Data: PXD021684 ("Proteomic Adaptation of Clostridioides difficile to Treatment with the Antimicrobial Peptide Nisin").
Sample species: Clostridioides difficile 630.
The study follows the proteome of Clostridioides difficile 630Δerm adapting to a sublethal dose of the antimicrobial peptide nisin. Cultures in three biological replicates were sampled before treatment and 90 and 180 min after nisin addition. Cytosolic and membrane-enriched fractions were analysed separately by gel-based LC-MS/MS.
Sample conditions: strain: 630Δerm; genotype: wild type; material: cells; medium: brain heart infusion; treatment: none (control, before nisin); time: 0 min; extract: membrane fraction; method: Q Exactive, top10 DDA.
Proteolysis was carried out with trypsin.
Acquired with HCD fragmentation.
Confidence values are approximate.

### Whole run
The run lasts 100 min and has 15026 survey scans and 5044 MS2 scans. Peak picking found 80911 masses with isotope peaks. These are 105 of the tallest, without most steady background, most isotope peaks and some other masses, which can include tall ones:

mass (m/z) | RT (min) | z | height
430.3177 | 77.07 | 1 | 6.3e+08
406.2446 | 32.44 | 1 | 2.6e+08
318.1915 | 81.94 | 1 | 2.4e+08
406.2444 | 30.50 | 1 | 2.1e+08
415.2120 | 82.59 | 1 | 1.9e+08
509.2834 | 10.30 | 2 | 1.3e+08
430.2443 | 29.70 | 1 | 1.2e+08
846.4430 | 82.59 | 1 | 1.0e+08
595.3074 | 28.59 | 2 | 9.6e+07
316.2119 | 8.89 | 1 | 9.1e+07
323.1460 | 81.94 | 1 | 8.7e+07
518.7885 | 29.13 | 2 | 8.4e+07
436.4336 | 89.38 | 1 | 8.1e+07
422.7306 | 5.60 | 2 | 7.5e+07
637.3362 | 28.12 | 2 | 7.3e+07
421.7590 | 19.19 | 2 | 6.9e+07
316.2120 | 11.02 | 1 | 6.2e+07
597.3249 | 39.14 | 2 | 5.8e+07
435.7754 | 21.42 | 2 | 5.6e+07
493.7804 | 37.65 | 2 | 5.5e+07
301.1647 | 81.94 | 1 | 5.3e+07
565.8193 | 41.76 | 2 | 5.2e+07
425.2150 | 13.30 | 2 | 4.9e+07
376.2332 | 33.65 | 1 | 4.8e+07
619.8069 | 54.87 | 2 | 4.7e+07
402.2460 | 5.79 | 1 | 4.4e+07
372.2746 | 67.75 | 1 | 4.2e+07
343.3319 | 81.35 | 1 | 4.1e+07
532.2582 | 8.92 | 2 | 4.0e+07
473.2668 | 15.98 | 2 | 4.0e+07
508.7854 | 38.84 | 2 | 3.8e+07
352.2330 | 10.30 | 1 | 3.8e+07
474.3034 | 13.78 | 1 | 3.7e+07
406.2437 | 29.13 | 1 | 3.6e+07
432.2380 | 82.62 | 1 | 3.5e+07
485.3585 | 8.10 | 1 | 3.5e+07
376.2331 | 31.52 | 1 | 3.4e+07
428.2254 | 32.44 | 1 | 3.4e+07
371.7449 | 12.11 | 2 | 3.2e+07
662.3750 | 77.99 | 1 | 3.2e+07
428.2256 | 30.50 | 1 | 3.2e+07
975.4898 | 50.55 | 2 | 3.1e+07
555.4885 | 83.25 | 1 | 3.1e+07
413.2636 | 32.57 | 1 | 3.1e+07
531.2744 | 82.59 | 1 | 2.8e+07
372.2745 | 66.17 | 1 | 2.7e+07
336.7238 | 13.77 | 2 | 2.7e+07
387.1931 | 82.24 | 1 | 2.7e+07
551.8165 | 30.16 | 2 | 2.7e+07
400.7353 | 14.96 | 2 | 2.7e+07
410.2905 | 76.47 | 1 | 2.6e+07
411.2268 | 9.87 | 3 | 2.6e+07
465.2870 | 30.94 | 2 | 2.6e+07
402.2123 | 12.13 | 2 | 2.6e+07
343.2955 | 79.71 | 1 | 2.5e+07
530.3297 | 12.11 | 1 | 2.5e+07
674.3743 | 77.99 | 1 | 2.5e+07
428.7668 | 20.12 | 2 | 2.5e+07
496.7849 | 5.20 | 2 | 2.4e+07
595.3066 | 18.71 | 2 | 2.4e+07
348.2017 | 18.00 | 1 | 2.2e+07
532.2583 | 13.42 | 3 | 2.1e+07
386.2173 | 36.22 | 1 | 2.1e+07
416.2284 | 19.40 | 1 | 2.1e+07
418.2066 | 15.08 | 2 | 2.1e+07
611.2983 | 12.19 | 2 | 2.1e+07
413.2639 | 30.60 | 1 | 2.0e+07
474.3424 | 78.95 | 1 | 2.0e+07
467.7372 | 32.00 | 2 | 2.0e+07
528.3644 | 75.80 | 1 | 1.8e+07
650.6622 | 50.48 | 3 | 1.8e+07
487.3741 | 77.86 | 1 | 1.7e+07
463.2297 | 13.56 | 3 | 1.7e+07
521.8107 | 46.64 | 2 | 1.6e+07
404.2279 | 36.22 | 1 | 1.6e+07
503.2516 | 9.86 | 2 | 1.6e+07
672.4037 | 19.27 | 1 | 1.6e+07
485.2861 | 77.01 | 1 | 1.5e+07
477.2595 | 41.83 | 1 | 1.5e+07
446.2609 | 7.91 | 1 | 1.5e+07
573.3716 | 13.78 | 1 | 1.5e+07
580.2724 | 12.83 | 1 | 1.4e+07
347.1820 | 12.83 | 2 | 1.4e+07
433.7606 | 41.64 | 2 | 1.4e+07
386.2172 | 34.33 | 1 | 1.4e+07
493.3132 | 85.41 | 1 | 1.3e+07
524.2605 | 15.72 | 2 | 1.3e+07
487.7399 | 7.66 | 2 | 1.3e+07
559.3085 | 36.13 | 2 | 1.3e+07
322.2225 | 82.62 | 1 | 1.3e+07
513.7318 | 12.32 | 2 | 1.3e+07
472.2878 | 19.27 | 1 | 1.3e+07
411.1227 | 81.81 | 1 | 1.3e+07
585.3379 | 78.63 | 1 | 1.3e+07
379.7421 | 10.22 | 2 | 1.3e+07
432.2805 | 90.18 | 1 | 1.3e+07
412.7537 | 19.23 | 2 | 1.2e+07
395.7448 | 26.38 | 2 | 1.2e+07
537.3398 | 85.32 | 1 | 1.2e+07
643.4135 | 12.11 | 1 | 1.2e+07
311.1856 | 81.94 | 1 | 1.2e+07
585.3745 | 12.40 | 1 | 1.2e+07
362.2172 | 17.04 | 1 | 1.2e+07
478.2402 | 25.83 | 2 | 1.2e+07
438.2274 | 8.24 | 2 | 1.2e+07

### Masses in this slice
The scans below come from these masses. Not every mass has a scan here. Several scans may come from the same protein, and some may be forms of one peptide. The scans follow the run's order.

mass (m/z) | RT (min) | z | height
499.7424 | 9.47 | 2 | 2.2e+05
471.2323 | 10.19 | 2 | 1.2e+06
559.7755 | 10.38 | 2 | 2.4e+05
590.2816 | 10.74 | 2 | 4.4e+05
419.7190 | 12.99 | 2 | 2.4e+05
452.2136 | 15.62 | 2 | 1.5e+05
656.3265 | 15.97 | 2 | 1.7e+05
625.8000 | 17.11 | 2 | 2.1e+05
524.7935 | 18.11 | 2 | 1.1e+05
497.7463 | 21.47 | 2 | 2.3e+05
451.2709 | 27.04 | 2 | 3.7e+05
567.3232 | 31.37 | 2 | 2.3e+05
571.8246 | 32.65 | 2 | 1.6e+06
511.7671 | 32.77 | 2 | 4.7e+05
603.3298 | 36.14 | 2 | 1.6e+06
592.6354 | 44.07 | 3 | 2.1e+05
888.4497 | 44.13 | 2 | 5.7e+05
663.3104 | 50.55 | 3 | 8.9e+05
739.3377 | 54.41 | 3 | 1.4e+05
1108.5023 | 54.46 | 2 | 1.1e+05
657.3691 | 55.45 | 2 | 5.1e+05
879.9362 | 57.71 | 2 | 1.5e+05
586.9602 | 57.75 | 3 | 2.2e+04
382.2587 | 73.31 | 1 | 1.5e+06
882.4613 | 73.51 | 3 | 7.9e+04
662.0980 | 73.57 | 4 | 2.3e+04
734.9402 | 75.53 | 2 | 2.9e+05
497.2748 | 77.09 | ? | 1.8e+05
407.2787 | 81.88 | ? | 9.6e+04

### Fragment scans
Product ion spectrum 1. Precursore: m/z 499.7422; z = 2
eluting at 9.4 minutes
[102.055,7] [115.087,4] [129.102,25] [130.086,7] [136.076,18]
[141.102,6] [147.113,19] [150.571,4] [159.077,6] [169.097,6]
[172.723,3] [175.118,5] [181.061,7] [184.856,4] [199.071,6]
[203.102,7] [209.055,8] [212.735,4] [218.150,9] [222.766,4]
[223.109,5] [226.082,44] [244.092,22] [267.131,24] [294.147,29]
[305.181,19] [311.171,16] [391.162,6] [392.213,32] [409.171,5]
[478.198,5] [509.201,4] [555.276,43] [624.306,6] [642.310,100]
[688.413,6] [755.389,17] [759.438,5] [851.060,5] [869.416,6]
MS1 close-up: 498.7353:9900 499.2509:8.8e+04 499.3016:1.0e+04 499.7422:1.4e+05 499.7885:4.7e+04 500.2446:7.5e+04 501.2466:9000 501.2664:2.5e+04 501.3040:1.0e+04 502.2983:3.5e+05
Best match: ENISYSSAK (99%)
From: K/Mg/Cd/Cu/Zn/Na/Ca/Na/H-transporting P-type ATPase (CD630_03130, Q18D50)
Explained peaks:
mz,ion
147.11,y1
218.15,y2
305.18,y3
392.21,y4
555.28,y5
642.31,y6
755.39,y7
244.09,b2
129.10,y1-H2O
130.09,y1-NH3
226.08,b2-H2O
102.06,a1
159.08,internal SA
409.17,internal YSSA
136.08,imm(Y)

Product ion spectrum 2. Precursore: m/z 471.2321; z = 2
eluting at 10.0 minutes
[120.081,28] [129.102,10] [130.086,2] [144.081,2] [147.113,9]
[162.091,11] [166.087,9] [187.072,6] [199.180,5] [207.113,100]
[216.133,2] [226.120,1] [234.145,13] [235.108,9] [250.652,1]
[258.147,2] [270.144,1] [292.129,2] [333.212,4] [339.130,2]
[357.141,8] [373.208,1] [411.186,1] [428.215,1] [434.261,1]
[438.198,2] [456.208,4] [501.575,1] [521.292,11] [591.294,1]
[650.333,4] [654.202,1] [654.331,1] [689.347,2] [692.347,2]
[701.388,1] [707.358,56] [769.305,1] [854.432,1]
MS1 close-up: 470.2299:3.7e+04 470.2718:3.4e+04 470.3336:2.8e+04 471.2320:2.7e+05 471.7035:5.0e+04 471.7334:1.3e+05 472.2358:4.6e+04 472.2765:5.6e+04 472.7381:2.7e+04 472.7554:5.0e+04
Best match: SFGESTVSK (99%)
From: K/Mg/Cd/Cu/Zn/Na/Ca/Na/H-transporting P-type ATPase (CD630_03130, Q18D50)
Explained peaks:
mz,ion
147.11,y1
234.15,y2
333.21,y3
434.26,y4
521.29,y5
650.33,y6
707.36,y7
854.43,y8
235.11,b2
292.13,b3
129.10,y1-H2O
130.09,y1-NH3
216.13,y2-H2O
689.35,y7-H2O
207.11,a2
187.07,internal GE
120.08,imm(F)

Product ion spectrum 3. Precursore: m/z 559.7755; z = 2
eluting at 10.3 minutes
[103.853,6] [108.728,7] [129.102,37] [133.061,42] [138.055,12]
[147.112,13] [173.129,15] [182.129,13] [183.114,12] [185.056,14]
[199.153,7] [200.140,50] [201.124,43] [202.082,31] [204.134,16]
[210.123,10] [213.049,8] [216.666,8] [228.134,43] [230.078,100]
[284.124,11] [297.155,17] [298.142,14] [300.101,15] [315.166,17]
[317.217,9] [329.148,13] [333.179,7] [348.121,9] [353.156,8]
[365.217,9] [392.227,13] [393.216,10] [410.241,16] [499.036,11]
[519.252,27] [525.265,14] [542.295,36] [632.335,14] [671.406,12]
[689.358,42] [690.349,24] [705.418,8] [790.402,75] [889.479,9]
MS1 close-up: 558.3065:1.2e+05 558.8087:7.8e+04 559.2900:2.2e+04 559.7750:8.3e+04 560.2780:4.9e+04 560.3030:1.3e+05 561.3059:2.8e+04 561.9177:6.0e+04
Best match: DNVTGIGNSNK (99%)
From: Signaling protein (CD630_26630, Q182Z6)
Explained peaks:
mz,ion
147.11,y1
519.25,y5
632.34,y6
689.36,y7
790.40,y8
889.48,y9
230.08,b2
329.15,b3
129.10,y1-H2O
213.05,b2-NH3
202.08,a2
228.13,internal GIG
297.16,internal NVT-H2O
315.17,internal NVT

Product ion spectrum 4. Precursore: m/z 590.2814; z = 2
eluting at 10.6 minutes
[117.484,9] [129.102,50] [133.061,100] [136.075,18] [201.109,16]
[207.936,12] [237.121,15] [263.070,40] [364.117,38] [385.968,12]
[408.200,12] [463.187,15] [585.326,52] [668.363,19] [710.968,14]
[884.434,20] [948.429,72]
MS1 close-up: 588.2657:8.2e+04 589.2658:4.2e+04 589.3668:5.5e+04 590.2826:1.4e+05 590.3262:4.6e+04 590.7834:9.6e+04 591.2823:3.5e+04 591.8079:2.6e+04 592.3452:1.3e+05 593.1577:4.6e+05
Best match: KVEEVTM(+15.99)DVN (90%)
From: ABC-type transport system, permease (CD630_15290, Q18C49)
Explained peaks:
mz,ion
133.06,y1
585.33,b5
948.43,b8
668.36,b6-H2O
408.20,b7-H2O²⁺
884.43,b8-CH4SO
263.07,internal M(+15.99)D
364.12,internal TM(+15.99)D
463.19,internal VTM(+15.99)D

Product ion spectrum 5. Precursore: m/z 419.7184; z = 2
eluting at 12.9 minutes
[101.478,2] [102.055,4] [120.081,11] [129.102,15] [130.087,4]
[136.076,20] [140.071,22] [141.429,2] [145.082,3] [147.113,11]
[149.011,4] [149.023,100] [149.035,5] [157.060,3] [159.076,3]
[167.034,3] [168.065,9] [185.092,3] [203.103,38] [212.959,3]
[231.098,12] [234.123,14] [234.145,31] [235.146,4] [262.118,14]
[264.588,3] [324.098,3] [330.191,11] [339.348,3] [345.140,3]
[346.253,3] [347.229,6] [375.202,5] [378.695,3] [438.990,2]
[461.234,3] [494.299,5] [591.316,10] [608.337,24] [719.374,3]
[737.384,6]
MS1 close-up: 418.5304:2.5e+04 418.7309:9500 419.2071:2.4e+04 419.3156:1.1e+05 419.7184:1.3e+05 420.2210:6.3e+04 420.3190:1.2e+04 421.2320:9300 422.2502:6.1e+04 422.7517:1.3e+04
Best match: TENFISK (99%)
From: K/Mg/Cd/Cu/Zn/Na/Ca/Na/H-transporting P-type ATPase (CD630_03130, Q18D50)
Explained peaks:
mz,ion
147.11,y1
234.15,y2
347.23,y3
494.30,y4
608.34,y5
737.38,y6
231.10,b2
345.14,b3
129.10,y1-H2O
130.09,y1-NH3
591.32,y5-NH3
719.37,y6-H2O
203.10,a2
375.20,internal NFI
102.06,imm(E)
120.08,imm(F)

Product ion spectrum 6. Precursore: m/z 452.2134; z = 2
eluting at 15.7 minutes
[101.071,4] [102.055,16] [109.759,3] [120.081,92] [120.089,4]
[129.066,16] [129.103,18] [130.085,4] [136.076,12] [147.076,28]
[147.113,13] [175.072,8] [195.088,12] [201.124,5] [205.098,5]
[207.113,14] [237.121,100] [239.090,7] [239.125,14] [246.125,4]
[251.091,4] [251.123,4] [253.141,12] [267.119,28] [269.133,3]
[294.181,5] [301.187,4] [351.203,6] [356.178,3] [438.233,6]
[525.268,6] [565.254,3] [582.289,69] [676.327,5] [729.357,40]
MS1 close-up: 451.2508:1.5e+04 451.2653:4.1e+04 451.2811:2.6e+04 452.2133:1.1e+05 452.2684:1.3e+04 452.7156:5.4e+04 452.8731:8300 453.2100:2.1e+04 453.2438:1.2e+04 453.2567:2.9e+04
Best match: SSFGSSGFK (99%)
From: ABC-type transport system, permease (CD630_15290, Q18C49)
Explained peaks:
mz,ion
147.11,y1
294.18,y2
351.20,y3
438.23,y4
525.27,y5
582.29,y6
729.36,y7
175.07,b2
129.10,y1-H2O
130.09,y1-NH3
356.18,y7-H2O²⁺
147.08,a2
205.10,internal FG
120.08,imm(F)

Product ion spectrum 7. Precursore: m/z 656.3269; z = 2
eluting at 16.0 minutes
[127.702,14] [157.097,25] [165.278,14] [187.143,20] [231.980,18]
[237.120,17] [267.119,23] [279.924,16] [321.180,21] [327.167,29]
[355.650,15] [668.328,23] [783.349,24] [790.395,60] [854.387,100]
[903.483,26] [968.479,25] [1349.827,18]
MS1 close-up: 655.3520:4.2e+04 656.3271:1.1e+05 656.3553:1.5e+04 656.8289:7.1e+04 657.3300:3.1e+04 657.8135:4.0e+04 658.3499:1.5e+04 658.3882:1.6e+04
Best match: VGSTIADSM(+15.99)LSSK (90%)
From: Type IV pilus secretion protein (CD630_35110, Q181B1)
Explained peaks:
mz,ion
321.18,y3
668.33,y6
783.35,y7
854.39,y8
157.10,b2
790.40,y8-CH4SO
903.48,y9-CH4SO
327.17,b4-H2O

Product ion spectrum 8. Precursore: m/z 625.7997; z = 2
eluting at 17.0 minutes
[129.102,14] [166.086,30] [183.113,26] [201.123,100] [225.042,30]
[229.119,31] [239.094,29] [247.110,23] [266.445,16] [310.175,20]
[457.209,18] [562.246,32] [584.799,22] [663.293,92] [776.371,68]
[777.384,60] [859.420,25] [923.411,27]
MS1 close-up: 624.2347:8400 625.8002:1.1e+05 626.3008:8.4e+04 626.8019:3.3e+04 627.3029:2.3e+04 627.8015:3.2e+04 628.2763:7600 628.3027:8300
Best match: EVVM(+15.99)LTGDNEK (99%)
From: K/Mg/Cd/Cu/Zn/Na/Ca/Na/H-transporting P-type ATPase (CD630_03130, Q18D50)
Explained peaks:
mz,ion
562.25,y5
663.29,y6
776.37,y7
923.41,y8
229.12,b2
129.10,y1-H2O
310.18,b3-H2O
457.21,b4-H2O
201.12,a2
247.11,internal VM(+15.99)

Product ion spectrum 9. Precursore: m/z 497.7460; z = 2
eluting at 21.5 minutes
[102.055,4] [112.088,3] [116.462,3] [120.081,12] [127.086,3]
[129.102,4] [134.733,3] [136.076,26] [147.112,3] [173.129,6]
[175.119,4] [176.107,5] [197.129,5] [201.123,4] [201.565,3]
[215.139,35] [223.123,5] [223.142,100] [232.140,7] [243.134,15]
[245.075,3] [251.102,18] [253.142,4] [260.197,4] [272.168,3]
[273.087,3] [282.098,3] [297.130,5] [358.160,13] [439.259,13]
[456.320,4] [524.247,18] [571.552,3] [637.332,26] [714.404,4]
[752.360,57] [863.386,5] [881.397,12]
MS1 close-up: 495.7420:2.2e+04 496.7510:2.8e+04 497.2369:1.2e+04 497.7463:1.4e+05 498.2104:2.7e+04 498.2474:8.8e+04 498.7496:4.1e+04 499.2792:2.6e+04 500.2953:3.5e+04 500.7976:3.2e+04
Best match: LEDLYEGR (99%)
From: K/Mg/Cd/Cu/Zn/Na/Ca/Na/H-transporting P-type ATPase (CD630_03130, Q18D50)
Explained peaks:
mz,ion
175.12,y1
232.14,y2
524.25,y4
637.33,y5
752.36,y6
881.40,y7
243.13,b2
358.16,b3
863.39,y7-H2O
215.14,a2
245.08,internal ED
102.06,imm(E)
112.09,imm(R-NH3)
136.08,imm(Y)

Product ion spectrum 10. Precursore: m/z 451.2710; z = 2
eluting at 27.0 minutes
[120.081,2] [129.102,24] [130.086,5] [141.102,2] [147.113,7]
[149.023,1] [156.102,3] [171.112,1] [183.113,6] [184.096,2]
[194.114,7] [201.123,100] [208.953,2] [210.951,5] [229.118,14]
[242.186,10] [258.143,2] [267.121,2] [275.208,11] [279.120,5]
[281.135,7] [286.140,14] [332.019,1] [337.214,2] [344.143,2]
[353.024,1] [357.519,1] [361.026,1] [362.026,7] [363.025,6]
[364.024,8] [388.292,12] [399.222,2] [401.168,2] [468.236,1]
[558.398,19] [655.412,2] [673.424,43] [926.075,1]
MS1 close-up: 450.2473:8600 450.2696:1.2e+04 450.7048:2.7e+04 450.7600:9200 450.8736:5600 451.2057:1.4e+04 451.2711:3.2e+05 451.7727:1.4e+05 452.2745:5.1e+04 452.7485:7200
Best match: DLDGILKK (99%)
From: ABC-type transport system, permease (CD630_15290, Q18C49)
Explained peaks:
mz,ion
147.11,y1
275.21,y2
388.29,y3
558.40,y5
673.42,y6
337.21,y6²⁺
229.12,b2
344.14,b3
401.17,b4
129.10,y1-H2O
130.09,y1-NH3
655.41,y6-H2O
201.12,a2
171.11,internal GI
242.19,internal LK
286.14,internal LDG
399.22,internal LDGI

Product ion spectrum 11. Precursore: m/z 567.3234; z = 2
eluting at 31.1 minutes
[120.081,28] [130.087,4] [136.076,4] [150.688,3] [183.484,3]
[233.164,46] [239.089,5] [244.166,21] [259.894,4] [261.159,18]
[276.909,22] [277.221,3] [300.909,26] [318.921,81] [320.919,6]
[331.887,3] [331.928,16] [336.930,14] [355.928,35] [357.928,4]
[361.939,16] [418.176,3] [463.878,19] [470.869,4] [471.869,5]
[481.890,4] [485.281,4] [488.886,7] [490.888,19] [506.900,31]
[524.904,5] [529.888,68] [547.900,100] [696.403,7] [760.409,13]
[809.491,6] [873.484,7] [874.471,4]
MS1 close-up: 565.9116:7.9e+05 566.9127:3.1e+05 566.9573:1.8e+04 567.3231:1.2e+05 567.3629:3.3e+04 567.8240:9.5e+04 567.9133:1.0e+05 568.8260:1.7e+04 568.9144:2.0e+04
Best match: IFINGM(+15.99)VVPK (90%)
From: ABC-type transport system, permease (CD630_15290, Q18C49)
Explained peaks:
mz,ion
244.17,y2
760.41,y7
873.48,y8
261.16,b2
130.09,y1-NH3
696.40,y7-CH4SO
809.49,y8-CH4SO
233.16,a2
418.18,internal NGM(+15.99)V
120.08,imm(F)

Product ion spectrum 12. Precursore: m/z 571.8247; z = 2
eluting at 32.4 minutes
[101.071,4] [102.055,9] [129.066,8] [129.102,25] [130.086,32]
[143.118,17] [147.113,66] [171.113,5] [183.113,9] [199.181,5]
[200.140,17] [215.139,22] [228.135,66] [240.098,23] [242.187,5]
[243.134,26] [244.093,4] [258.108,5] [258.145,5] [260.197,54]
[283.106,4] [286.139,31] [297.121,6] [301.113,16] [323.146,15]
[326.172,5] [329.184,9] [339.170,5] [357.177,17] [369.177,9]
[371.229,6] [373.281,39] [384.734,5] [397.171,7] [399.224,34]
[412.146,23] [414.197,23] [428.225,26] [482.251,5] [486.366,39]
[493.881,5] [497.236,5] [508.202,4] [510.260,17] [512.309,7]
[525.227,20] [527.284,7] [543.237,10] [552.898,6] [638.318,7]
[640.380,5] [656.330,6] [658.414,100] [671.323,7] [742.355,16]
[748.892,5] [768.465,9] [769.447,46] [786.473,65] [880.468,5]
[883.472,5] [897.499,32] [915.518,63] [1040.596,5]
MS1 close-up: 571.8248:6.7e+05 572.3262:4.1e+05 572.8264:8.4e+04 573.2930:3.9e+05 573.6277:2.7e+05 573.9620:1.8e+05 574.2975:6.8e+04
Best match: GGLEQGDIIIK (99%)
From: ABC-type transport system, permease (CD630_15290, Q18C49)
Explained peaks:
mz,ion
147.11,y1
260.20,y2
373.28,y3
486.37,y4
658.41,y6
786.47,y7
915.52,y8
228.14,b3
357.18,b4
129.10,y1-H2O
130.09,y1-NH3
242.19,y2-H2O
768.47,y7-H2O
769.45,y7-NH3
384.73,y7-H2O²⁺
897.50,y8-H2O
339.17,b4-H2O
525.23,b6-NH3
200.14,a3
329.18,a4
143.12,internal GL-CO
171.11,internal GL
215.14,internal LE-CO
240.10,internal EQ-H2O
243.13,internal LE
258.11,internal EQ
286.14,internal GDI
301.11,internal QGD
399.22,internal GDII
414.20,internal QGDI
101.07,imm(Q)
102.06,imm(E)

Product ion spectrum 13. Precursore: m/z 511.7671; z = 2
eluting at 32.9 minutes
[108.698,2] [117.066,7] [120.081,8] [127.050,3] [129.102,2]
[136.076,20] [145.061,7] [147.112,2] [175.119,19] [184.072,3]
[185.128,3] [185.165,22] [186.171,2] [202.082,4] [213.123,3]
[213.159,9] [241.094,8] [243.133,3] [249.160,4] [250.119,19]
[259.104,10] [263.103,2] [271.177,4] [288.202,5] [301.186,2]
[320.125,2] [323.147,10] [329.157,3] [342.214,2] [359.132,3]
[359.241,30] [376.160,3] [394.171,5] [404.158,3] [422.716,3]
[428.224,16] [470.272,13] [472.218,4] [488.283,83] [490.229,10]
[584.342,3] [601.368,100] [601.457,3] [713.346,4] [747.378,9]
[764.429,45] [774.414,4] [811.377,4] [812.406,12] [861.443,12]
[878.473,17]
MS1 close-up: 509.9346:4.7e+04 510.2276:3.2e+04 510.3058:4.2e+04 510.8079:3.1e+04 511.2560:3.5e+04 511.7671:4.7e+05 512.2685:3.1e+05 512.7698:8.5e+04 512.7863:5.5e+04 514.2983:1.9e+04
Best match: GSNYLEALR (99%)
From: K/Mg/Cd/Cu/Zn/Na/Ca/Na/H-transporting P-type ATPase (CD630_03130, Q18D50)
Explained peaks:
mz,ion
175.12,y1
288.20,y2
359.24,y3
488.28,y4
601.37,y5
301.19,y5²⁺
764.43,y6
878.47,y7
145.06,b2
259.10,b3
271.18,y2-NH3
342.21,y3-NH3
470.27,y4-H2O
584.34,y5-NH3
861.44,y7-NH3
127.05,b2-H2O
241.09,b3-H2O
404.16,b4-H2O
117.07,a2
184.07,internal SN-H2O
185.13,internal AL
202.08,internal SN
243.13,internal LE
136.08,imm(Y)

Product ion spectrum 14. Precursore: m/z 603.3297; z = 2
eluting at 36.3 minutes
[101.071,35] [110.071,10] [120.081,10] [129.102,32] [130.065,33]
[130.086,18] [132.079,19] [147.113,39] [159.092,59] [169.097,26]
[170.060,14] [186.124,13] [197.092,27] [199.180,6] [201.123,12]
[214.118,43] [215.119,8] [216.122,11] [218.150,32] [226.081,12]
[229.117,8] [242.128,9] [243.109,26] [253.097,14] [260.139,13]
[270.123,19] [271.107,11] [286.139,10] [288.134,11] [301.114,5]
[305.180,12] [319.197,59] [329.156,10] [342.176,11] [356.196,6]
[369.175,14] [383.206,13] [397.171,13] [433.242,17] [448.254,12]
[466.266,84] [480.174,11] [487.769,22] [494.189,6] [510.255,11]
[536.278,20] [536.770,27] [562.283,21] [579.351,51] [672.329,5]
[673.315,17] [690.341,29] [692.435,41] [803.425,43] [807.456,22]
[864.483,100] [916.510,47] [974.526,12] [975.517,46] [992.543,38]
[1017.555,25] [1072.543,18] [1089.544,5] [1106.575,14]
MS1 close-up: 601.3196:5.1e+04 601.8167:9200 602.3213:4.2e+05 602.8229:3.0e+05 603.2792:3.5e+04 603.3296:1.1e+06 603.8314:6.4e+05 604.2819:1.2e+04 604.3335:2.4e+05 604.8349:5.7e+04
Best match: VNQGDLLFTAK (99%)
From: ABC-type transport system, permease (CD630_15290, Q18C49)
Explained peaks:
mz,ion
147.11,y1
218.15,y2
319.20,y3
466.27,y4
579.35,y5
692.44,y6
807.46,y7
864.48,y8
992.54,y9
1106.58,y10
214.12,b2
342.18,b3
129.10,y1-H2O
130.09,y1-NH3
201.12,y2-NH3
448.25,y4-H2O
974.53,y9-H2O
975.52,y9-NH3
487.77,y9-H2O²⁺
197.09,b2-NH3
186.12,a2
229.12,internal DL
243.11,internal NQ
286.14,internal GDL
301.11,internal QGD
433.24,internal LFTA
101.07,imm(Q)
120.08,imm(F)

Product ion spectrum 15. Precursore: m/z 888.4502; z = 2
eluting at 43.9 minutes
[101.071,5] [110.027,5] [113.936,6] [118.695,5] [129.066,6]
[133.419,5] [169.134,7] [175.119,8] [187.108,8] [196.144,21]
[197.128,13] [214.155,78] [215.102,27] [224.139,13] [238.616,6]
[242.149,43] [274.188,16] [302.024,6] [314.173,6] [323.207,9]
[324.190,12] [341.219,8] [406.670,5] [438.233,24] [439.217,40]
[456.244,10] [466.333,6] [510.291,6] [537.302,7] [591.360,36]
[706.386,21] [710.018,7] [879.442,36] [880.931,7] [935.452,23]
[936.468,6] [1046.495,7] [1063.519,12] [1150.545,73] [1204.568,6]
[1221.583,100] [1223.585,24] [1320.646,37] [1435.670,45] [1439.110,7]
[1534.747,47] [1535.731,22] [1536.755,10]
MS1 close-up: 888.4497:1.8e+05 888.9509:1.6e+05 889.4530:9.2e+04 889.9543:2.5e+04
Best match: QIVDVASQNDDFAVVR (99%)
From: ABC-type transport system, permease (CD630_15290, Q18C49)
Explained peaks:
mz,ion
175.12,y1
274.19,y2
591.36,y5
706.39,y6
935.45,y8
1063.52,y9
1150.55,y10
1221.58,y11
1320.65,y12
1435.67,y13
1534.75,y14
242.15,b2
341.22,b3
456.24,b4
1046.50,y9-NH3
224.14,b2-H2O
323.21,b3-H2O
324.19,b3-NH3
438.23,b4-H2O
439.22,b4-NH3
537.30,b5-H2O
101.07,a1
214.16,a2
879.44,p-H2O²⁺
187.11,internal VD-CO
215.10,internal VD
314.17,internal VDV

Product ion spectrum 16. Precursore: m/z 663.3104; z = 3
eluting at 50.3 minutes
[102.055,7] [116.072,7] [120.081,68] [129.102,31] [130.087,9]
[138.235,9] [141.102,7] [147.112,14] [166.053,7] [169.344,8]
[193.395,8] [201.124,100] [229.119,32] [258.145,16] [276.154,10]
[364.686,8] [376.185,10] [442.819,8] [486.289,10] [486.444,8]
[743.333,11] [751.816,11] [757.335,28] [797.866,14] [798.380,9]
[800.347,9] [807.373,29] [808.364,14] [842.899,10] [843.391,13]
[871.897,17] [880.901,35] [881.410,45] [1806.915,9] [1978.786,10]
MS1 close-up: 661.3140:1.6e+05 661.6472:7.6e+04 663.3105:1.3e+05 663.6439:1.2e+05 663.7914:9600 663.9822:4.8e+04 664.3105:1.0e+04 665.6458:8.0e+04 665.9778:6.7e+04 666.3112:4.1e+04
Best match: unknown

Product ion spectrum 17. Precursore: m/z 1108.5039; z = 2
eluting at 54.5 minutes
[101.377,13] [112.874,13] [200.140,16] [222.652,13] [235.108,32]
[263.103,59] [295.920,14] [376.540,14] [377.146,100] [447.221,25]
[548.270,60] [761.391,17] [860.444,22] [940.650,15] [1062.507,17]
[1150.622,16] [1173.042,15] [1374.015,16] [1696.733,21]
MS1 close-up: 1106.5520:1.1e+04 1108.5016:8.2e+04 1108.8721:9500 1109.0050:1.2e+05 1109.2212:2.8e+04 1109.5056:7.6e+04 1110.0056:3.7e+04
Best match: DFNISGDYELSDVNVTN(+0.98)GQK (85%)
From: ABC-type transport system, permease (CD630_15290, Q18C49)
Explained peaks:
mz,ion
447.22,y4
548.27,y5
860.44,y8
1062.51,y10
263.10,b2
377.15,b3
235.11,a2

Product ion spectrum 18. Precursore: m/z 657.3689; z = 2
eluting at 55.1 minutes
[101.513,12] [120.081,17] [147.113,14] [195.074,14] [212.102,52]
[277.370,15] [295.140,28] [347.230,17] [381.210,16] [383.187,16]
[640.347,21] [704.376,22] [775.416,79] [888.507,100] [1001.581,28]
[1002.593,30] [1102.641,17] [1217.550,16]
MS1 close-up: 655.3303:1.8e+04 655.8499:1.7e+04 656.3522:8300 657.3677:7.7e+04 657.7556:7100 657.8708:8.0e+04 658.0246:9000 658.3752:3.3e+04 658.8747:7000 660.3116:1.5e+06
Best match: NPTIIAEIDSLK (99%)
From: ABC-type transport system, permease (CD630_15290, Q18C49)
Explained peaks:
mz,ion
147.11,y1
347.23,y3
704.38,y6
775.42,y7
888.51,y8
1001.58,y9
1102.64,y10
212.10,b2
195.07,b2-NH3
295.14,b3-H2O
1002.59,y9 iso1

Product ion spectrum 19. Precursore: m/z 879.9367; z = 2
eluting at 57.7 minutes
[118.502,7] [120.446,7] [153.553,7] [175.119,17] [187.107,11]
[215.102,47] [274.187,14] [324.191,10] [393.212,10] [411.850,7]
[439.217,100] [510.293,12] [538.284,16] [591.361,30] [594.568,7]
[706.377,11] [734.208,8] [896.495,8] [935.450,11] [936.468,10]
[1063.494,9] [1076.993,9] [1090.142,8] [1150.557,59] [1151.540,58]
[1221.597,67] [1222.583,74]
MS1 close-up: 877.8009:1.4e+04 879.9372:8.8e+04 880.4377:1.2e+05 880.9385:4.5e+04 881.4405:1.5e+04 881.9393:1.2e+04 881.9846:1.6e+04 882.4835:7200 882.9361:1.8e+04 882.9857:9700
Compared with scan 15, the neutral mass is about 17.03 Da lighter. The peaks in common include scan 15's y1, y2, y5, y6, y8, y10 and y11. Moved by the same mass: that scan's b3 to 324.19, b4 to 439.22.
Best match: (-17.03)-QIVDVASQNDDFAVVR (99%)
From: ABC-type transport system, permease (CD630_15290, Q18C49)
Explained peaks:
mz,ion
175.12,y1
274.19,y2
591.36,y5
706.38,y6
935.45,y8
1150.56,y10
1221.60,y11
324.19,b3
439.22,b4
538.28,b5
510.29,a5
187.11,internal VD-CO
215.10,internal VD

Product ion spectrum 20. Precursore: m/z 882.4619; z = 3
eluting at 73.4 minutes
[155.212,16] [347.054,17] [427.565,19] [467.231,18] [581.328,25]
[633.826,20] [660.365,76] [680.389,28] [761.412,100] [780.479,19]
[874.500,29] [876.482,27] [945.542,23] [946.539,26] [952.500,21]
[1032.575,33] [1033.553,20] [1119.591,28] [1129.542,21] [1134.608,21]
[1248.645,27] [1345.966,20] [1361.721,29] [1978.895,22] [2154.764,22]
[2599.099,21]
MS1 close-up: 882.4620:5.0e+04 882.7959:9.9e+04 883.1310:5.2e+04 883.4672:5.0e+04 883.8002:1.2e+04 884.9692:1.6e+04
Best match: VPLDGVVVDGVSM(+15.99)LDTSALTGESVLR (90%)
From: K/Mg/Cd/Cu/Zn/Na/Ca/Na/H-transporting P-type ATPase (CD630_03130, Q18D50)
Explained peaks:
mz,ion
660.37,y6
761.41,y7
874.50,y8
945.54,y9
1032.58,y10
1248.65,y12
1361.72,y13
581.33,b6
680.39,b7
876.48,b9-H2O
1119.59,b12-H2O
946.54,y9 iso1

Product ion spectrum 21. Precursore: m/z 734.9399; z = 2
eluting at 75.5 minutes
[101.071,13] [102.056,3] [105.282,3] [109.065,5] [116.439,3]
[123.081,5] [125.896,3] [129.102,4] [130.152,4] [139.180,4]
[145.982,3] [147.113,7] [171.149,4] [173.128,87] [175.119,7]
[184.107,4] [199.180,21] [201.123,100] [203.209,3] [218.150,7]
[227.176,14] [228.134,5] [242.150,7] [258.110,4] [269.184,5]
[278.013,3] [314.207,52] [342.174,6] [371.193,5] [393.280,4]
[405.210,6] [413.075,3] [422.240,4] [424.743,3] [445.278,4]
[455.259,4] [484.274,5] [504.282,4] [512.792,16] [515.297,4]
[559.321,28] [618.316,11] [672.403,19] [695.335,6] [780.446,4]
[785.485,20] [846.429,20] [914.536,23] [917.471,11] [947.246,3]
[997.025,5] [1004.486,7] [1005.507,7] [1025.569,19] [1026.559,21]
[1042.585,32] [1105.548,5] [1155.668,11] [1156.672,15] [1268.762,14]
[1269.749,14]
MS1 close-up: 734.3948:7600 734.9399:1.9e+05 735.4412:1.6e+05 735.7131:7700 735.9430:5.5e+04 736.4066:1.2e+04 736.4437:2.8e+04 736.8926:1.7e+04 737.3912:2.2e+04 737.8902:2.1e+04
Best match: TVLIQELINNIAK (99%)
From: ATP synthase subunit beta (atpD, Q180W5)
Explained peaks:
mz,ion
147.11,y1
218.15,y2
445.28,y4
559.32,y5
672.40,y6
785.49,y7
914.54,y8
1042.59,y9
1155.67,y10
1268.76,y11
201.12,b2
314.21,b3
129.10,y1-H2O
1025.57,y9-NH3
512.79,y9-H2O²⁺
780.45,b7-NH3
173.13,a2
199.18,internal LI-CO
227.18,internal LI
228.13,internal IN
242.15,internal IQ
258.11,internal QE
342.17,internal INN
371.19,internal IQE
455.26,internal LINN
484.27,internal LIQE
101.07,imm(Q)
102.06,imm(E)
1156.67,y10 iso1

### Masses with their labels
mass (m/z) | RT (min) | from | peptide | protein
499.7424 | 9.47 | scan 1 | ENISYSSAK | K/Mg/Cd/Cu/Zn/Na/Ca/Na/H-transporting P-type ATPase (Q18D50)
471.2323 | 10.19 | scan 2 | SFGESTVSK | K/Mg/Cd/Cu/Zn/Na/Ca/Na/H-transporting P-type ATPase (Q18D50)
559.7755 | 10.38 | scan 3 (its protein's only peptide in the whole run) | DNVTGIGNSNK | Signaling protein (Q182Z6) (rests on one peptide)
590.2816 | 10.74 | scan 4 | KVEEVTM(+15.99)DVN | ABC-type transport system, permease (Q18C49)
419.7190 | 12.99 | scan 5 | TENFISK | K/Mg/Cd/Cu/Zn/Na/Ca/Na/H-transporting P-type ATPase (Q18D50)
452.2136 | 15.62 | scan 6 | SSFGSSGFK | ABC-type transport system, permease (Q18C49)
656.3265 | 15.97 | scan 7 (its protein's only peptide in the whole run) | VGSTIADSM(+15.99)LSSK | Type IV pilus secretion protein (Q181B1) (rests on one peptide)
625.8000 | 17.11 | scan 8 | EVVM(+15.99)LTGDNEK | K/Mg/Cd/Cu/Zn/Na/Ca/Na/H-transporting P-type ATPase (Q18D50)
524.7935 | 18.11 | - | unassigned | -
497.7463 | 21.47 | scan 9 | LEDLYEGR | K/Mg/Cd/Cu/Zn/Na/Ca/Na/H-transporting P-type ATPase (Q18D50)
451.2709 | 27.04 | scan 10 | DLDGILKK | ABC-type transport system, permease (Q18C49)
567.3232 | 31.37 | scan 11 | IFINGM(+15.99)VVPK | ABC-type transport system, permease (Q18C49)
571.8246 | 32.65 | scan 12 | GGLEQGDIIIK | ABC-type transport system, permease (Q18C49)
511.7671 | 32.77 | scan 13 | GSNYLEALR | K/Mg/Cd/Cu/Zn/Na/Ca/Na/H-transporting P-type ATPase (Q18D50)
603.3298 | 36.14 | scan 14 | VNQGDLLFTAK | ABC-type transport system, permease (Q18C49)
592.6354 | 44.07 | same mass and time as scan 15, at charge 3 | QIVDVASQNDDFAVVR | ABC-type transport system, permease (Q18C49)
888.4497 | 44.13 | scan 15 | QIVDVASQNDDFAVVR | ABC-type transport system, permease (Q18C49)
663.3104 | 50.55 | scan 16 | unassigned | -
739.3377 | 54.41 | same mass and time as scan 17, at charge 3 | DFNISGDYELSDVNVTN(+0.98)GQK | ABC-type transport system, permease (Q18C49)
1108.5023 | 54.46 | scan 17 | DFNISGDYELSDVNVTN(+0.98)GQK | ABC-type transport system, permease (Q18C49)
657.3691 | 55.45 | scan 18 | NPTIIAEIDSLK | ABC-type transport system, permease (Q18C49)
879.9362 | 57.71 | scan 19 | (-17.03)-QIVDVASQNDDFAVVR | ABC-type transport system, permease (Q18C49)
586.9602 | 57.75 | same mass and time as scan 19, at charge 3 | (-17.03)-QIVDVASQNDDFAVVR | ABC-type transport system, permease (Q18C49)
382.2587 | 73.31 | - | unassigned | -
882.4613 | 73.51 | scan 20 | VPLDGVVVDGVSM(+15.99)LDTSALTGESVLR | K/Mg/Cd/Cu/Zn/Na/Ca/Na/H-transporting P-type ATPase (Q18D50)
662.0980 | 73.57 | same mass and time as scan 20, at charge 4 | VPLDGVVVDGVSM(+15.99)LDTSALTGESVLR | K/Mg/Cd/Cu/Zn/Na/Ca/Na/H-transporting P-type ATPase (Q18D50)
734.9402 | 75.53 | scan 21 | TVLIQELINNIAK | atpD
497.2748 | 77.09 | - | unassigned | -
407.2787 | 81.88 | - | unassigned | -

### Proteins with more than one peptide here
- Scans 1, 2, 5, 8, 9, 13 and 20: 7 peptides of K/Mg/Cd/Cu/Zn/Na/Ca/Na/H-transporting P-type ATPase (CD630_03130, Q18D50). These scans cover residues 331-356, 382-390, 405-411, 483-491, 587-595, 637-647 and 674-681 of its 795 residues.
- Scans 4, 6, 10, 11, 12, 14, 15, 17, 18 and 19: 9 peptides of ABC-type transport system, permease (CD630_15290, Q18C49). These scans cover residues 25-33, 94-103, 107-149, 335-369 and 400-409 of its 409 residues.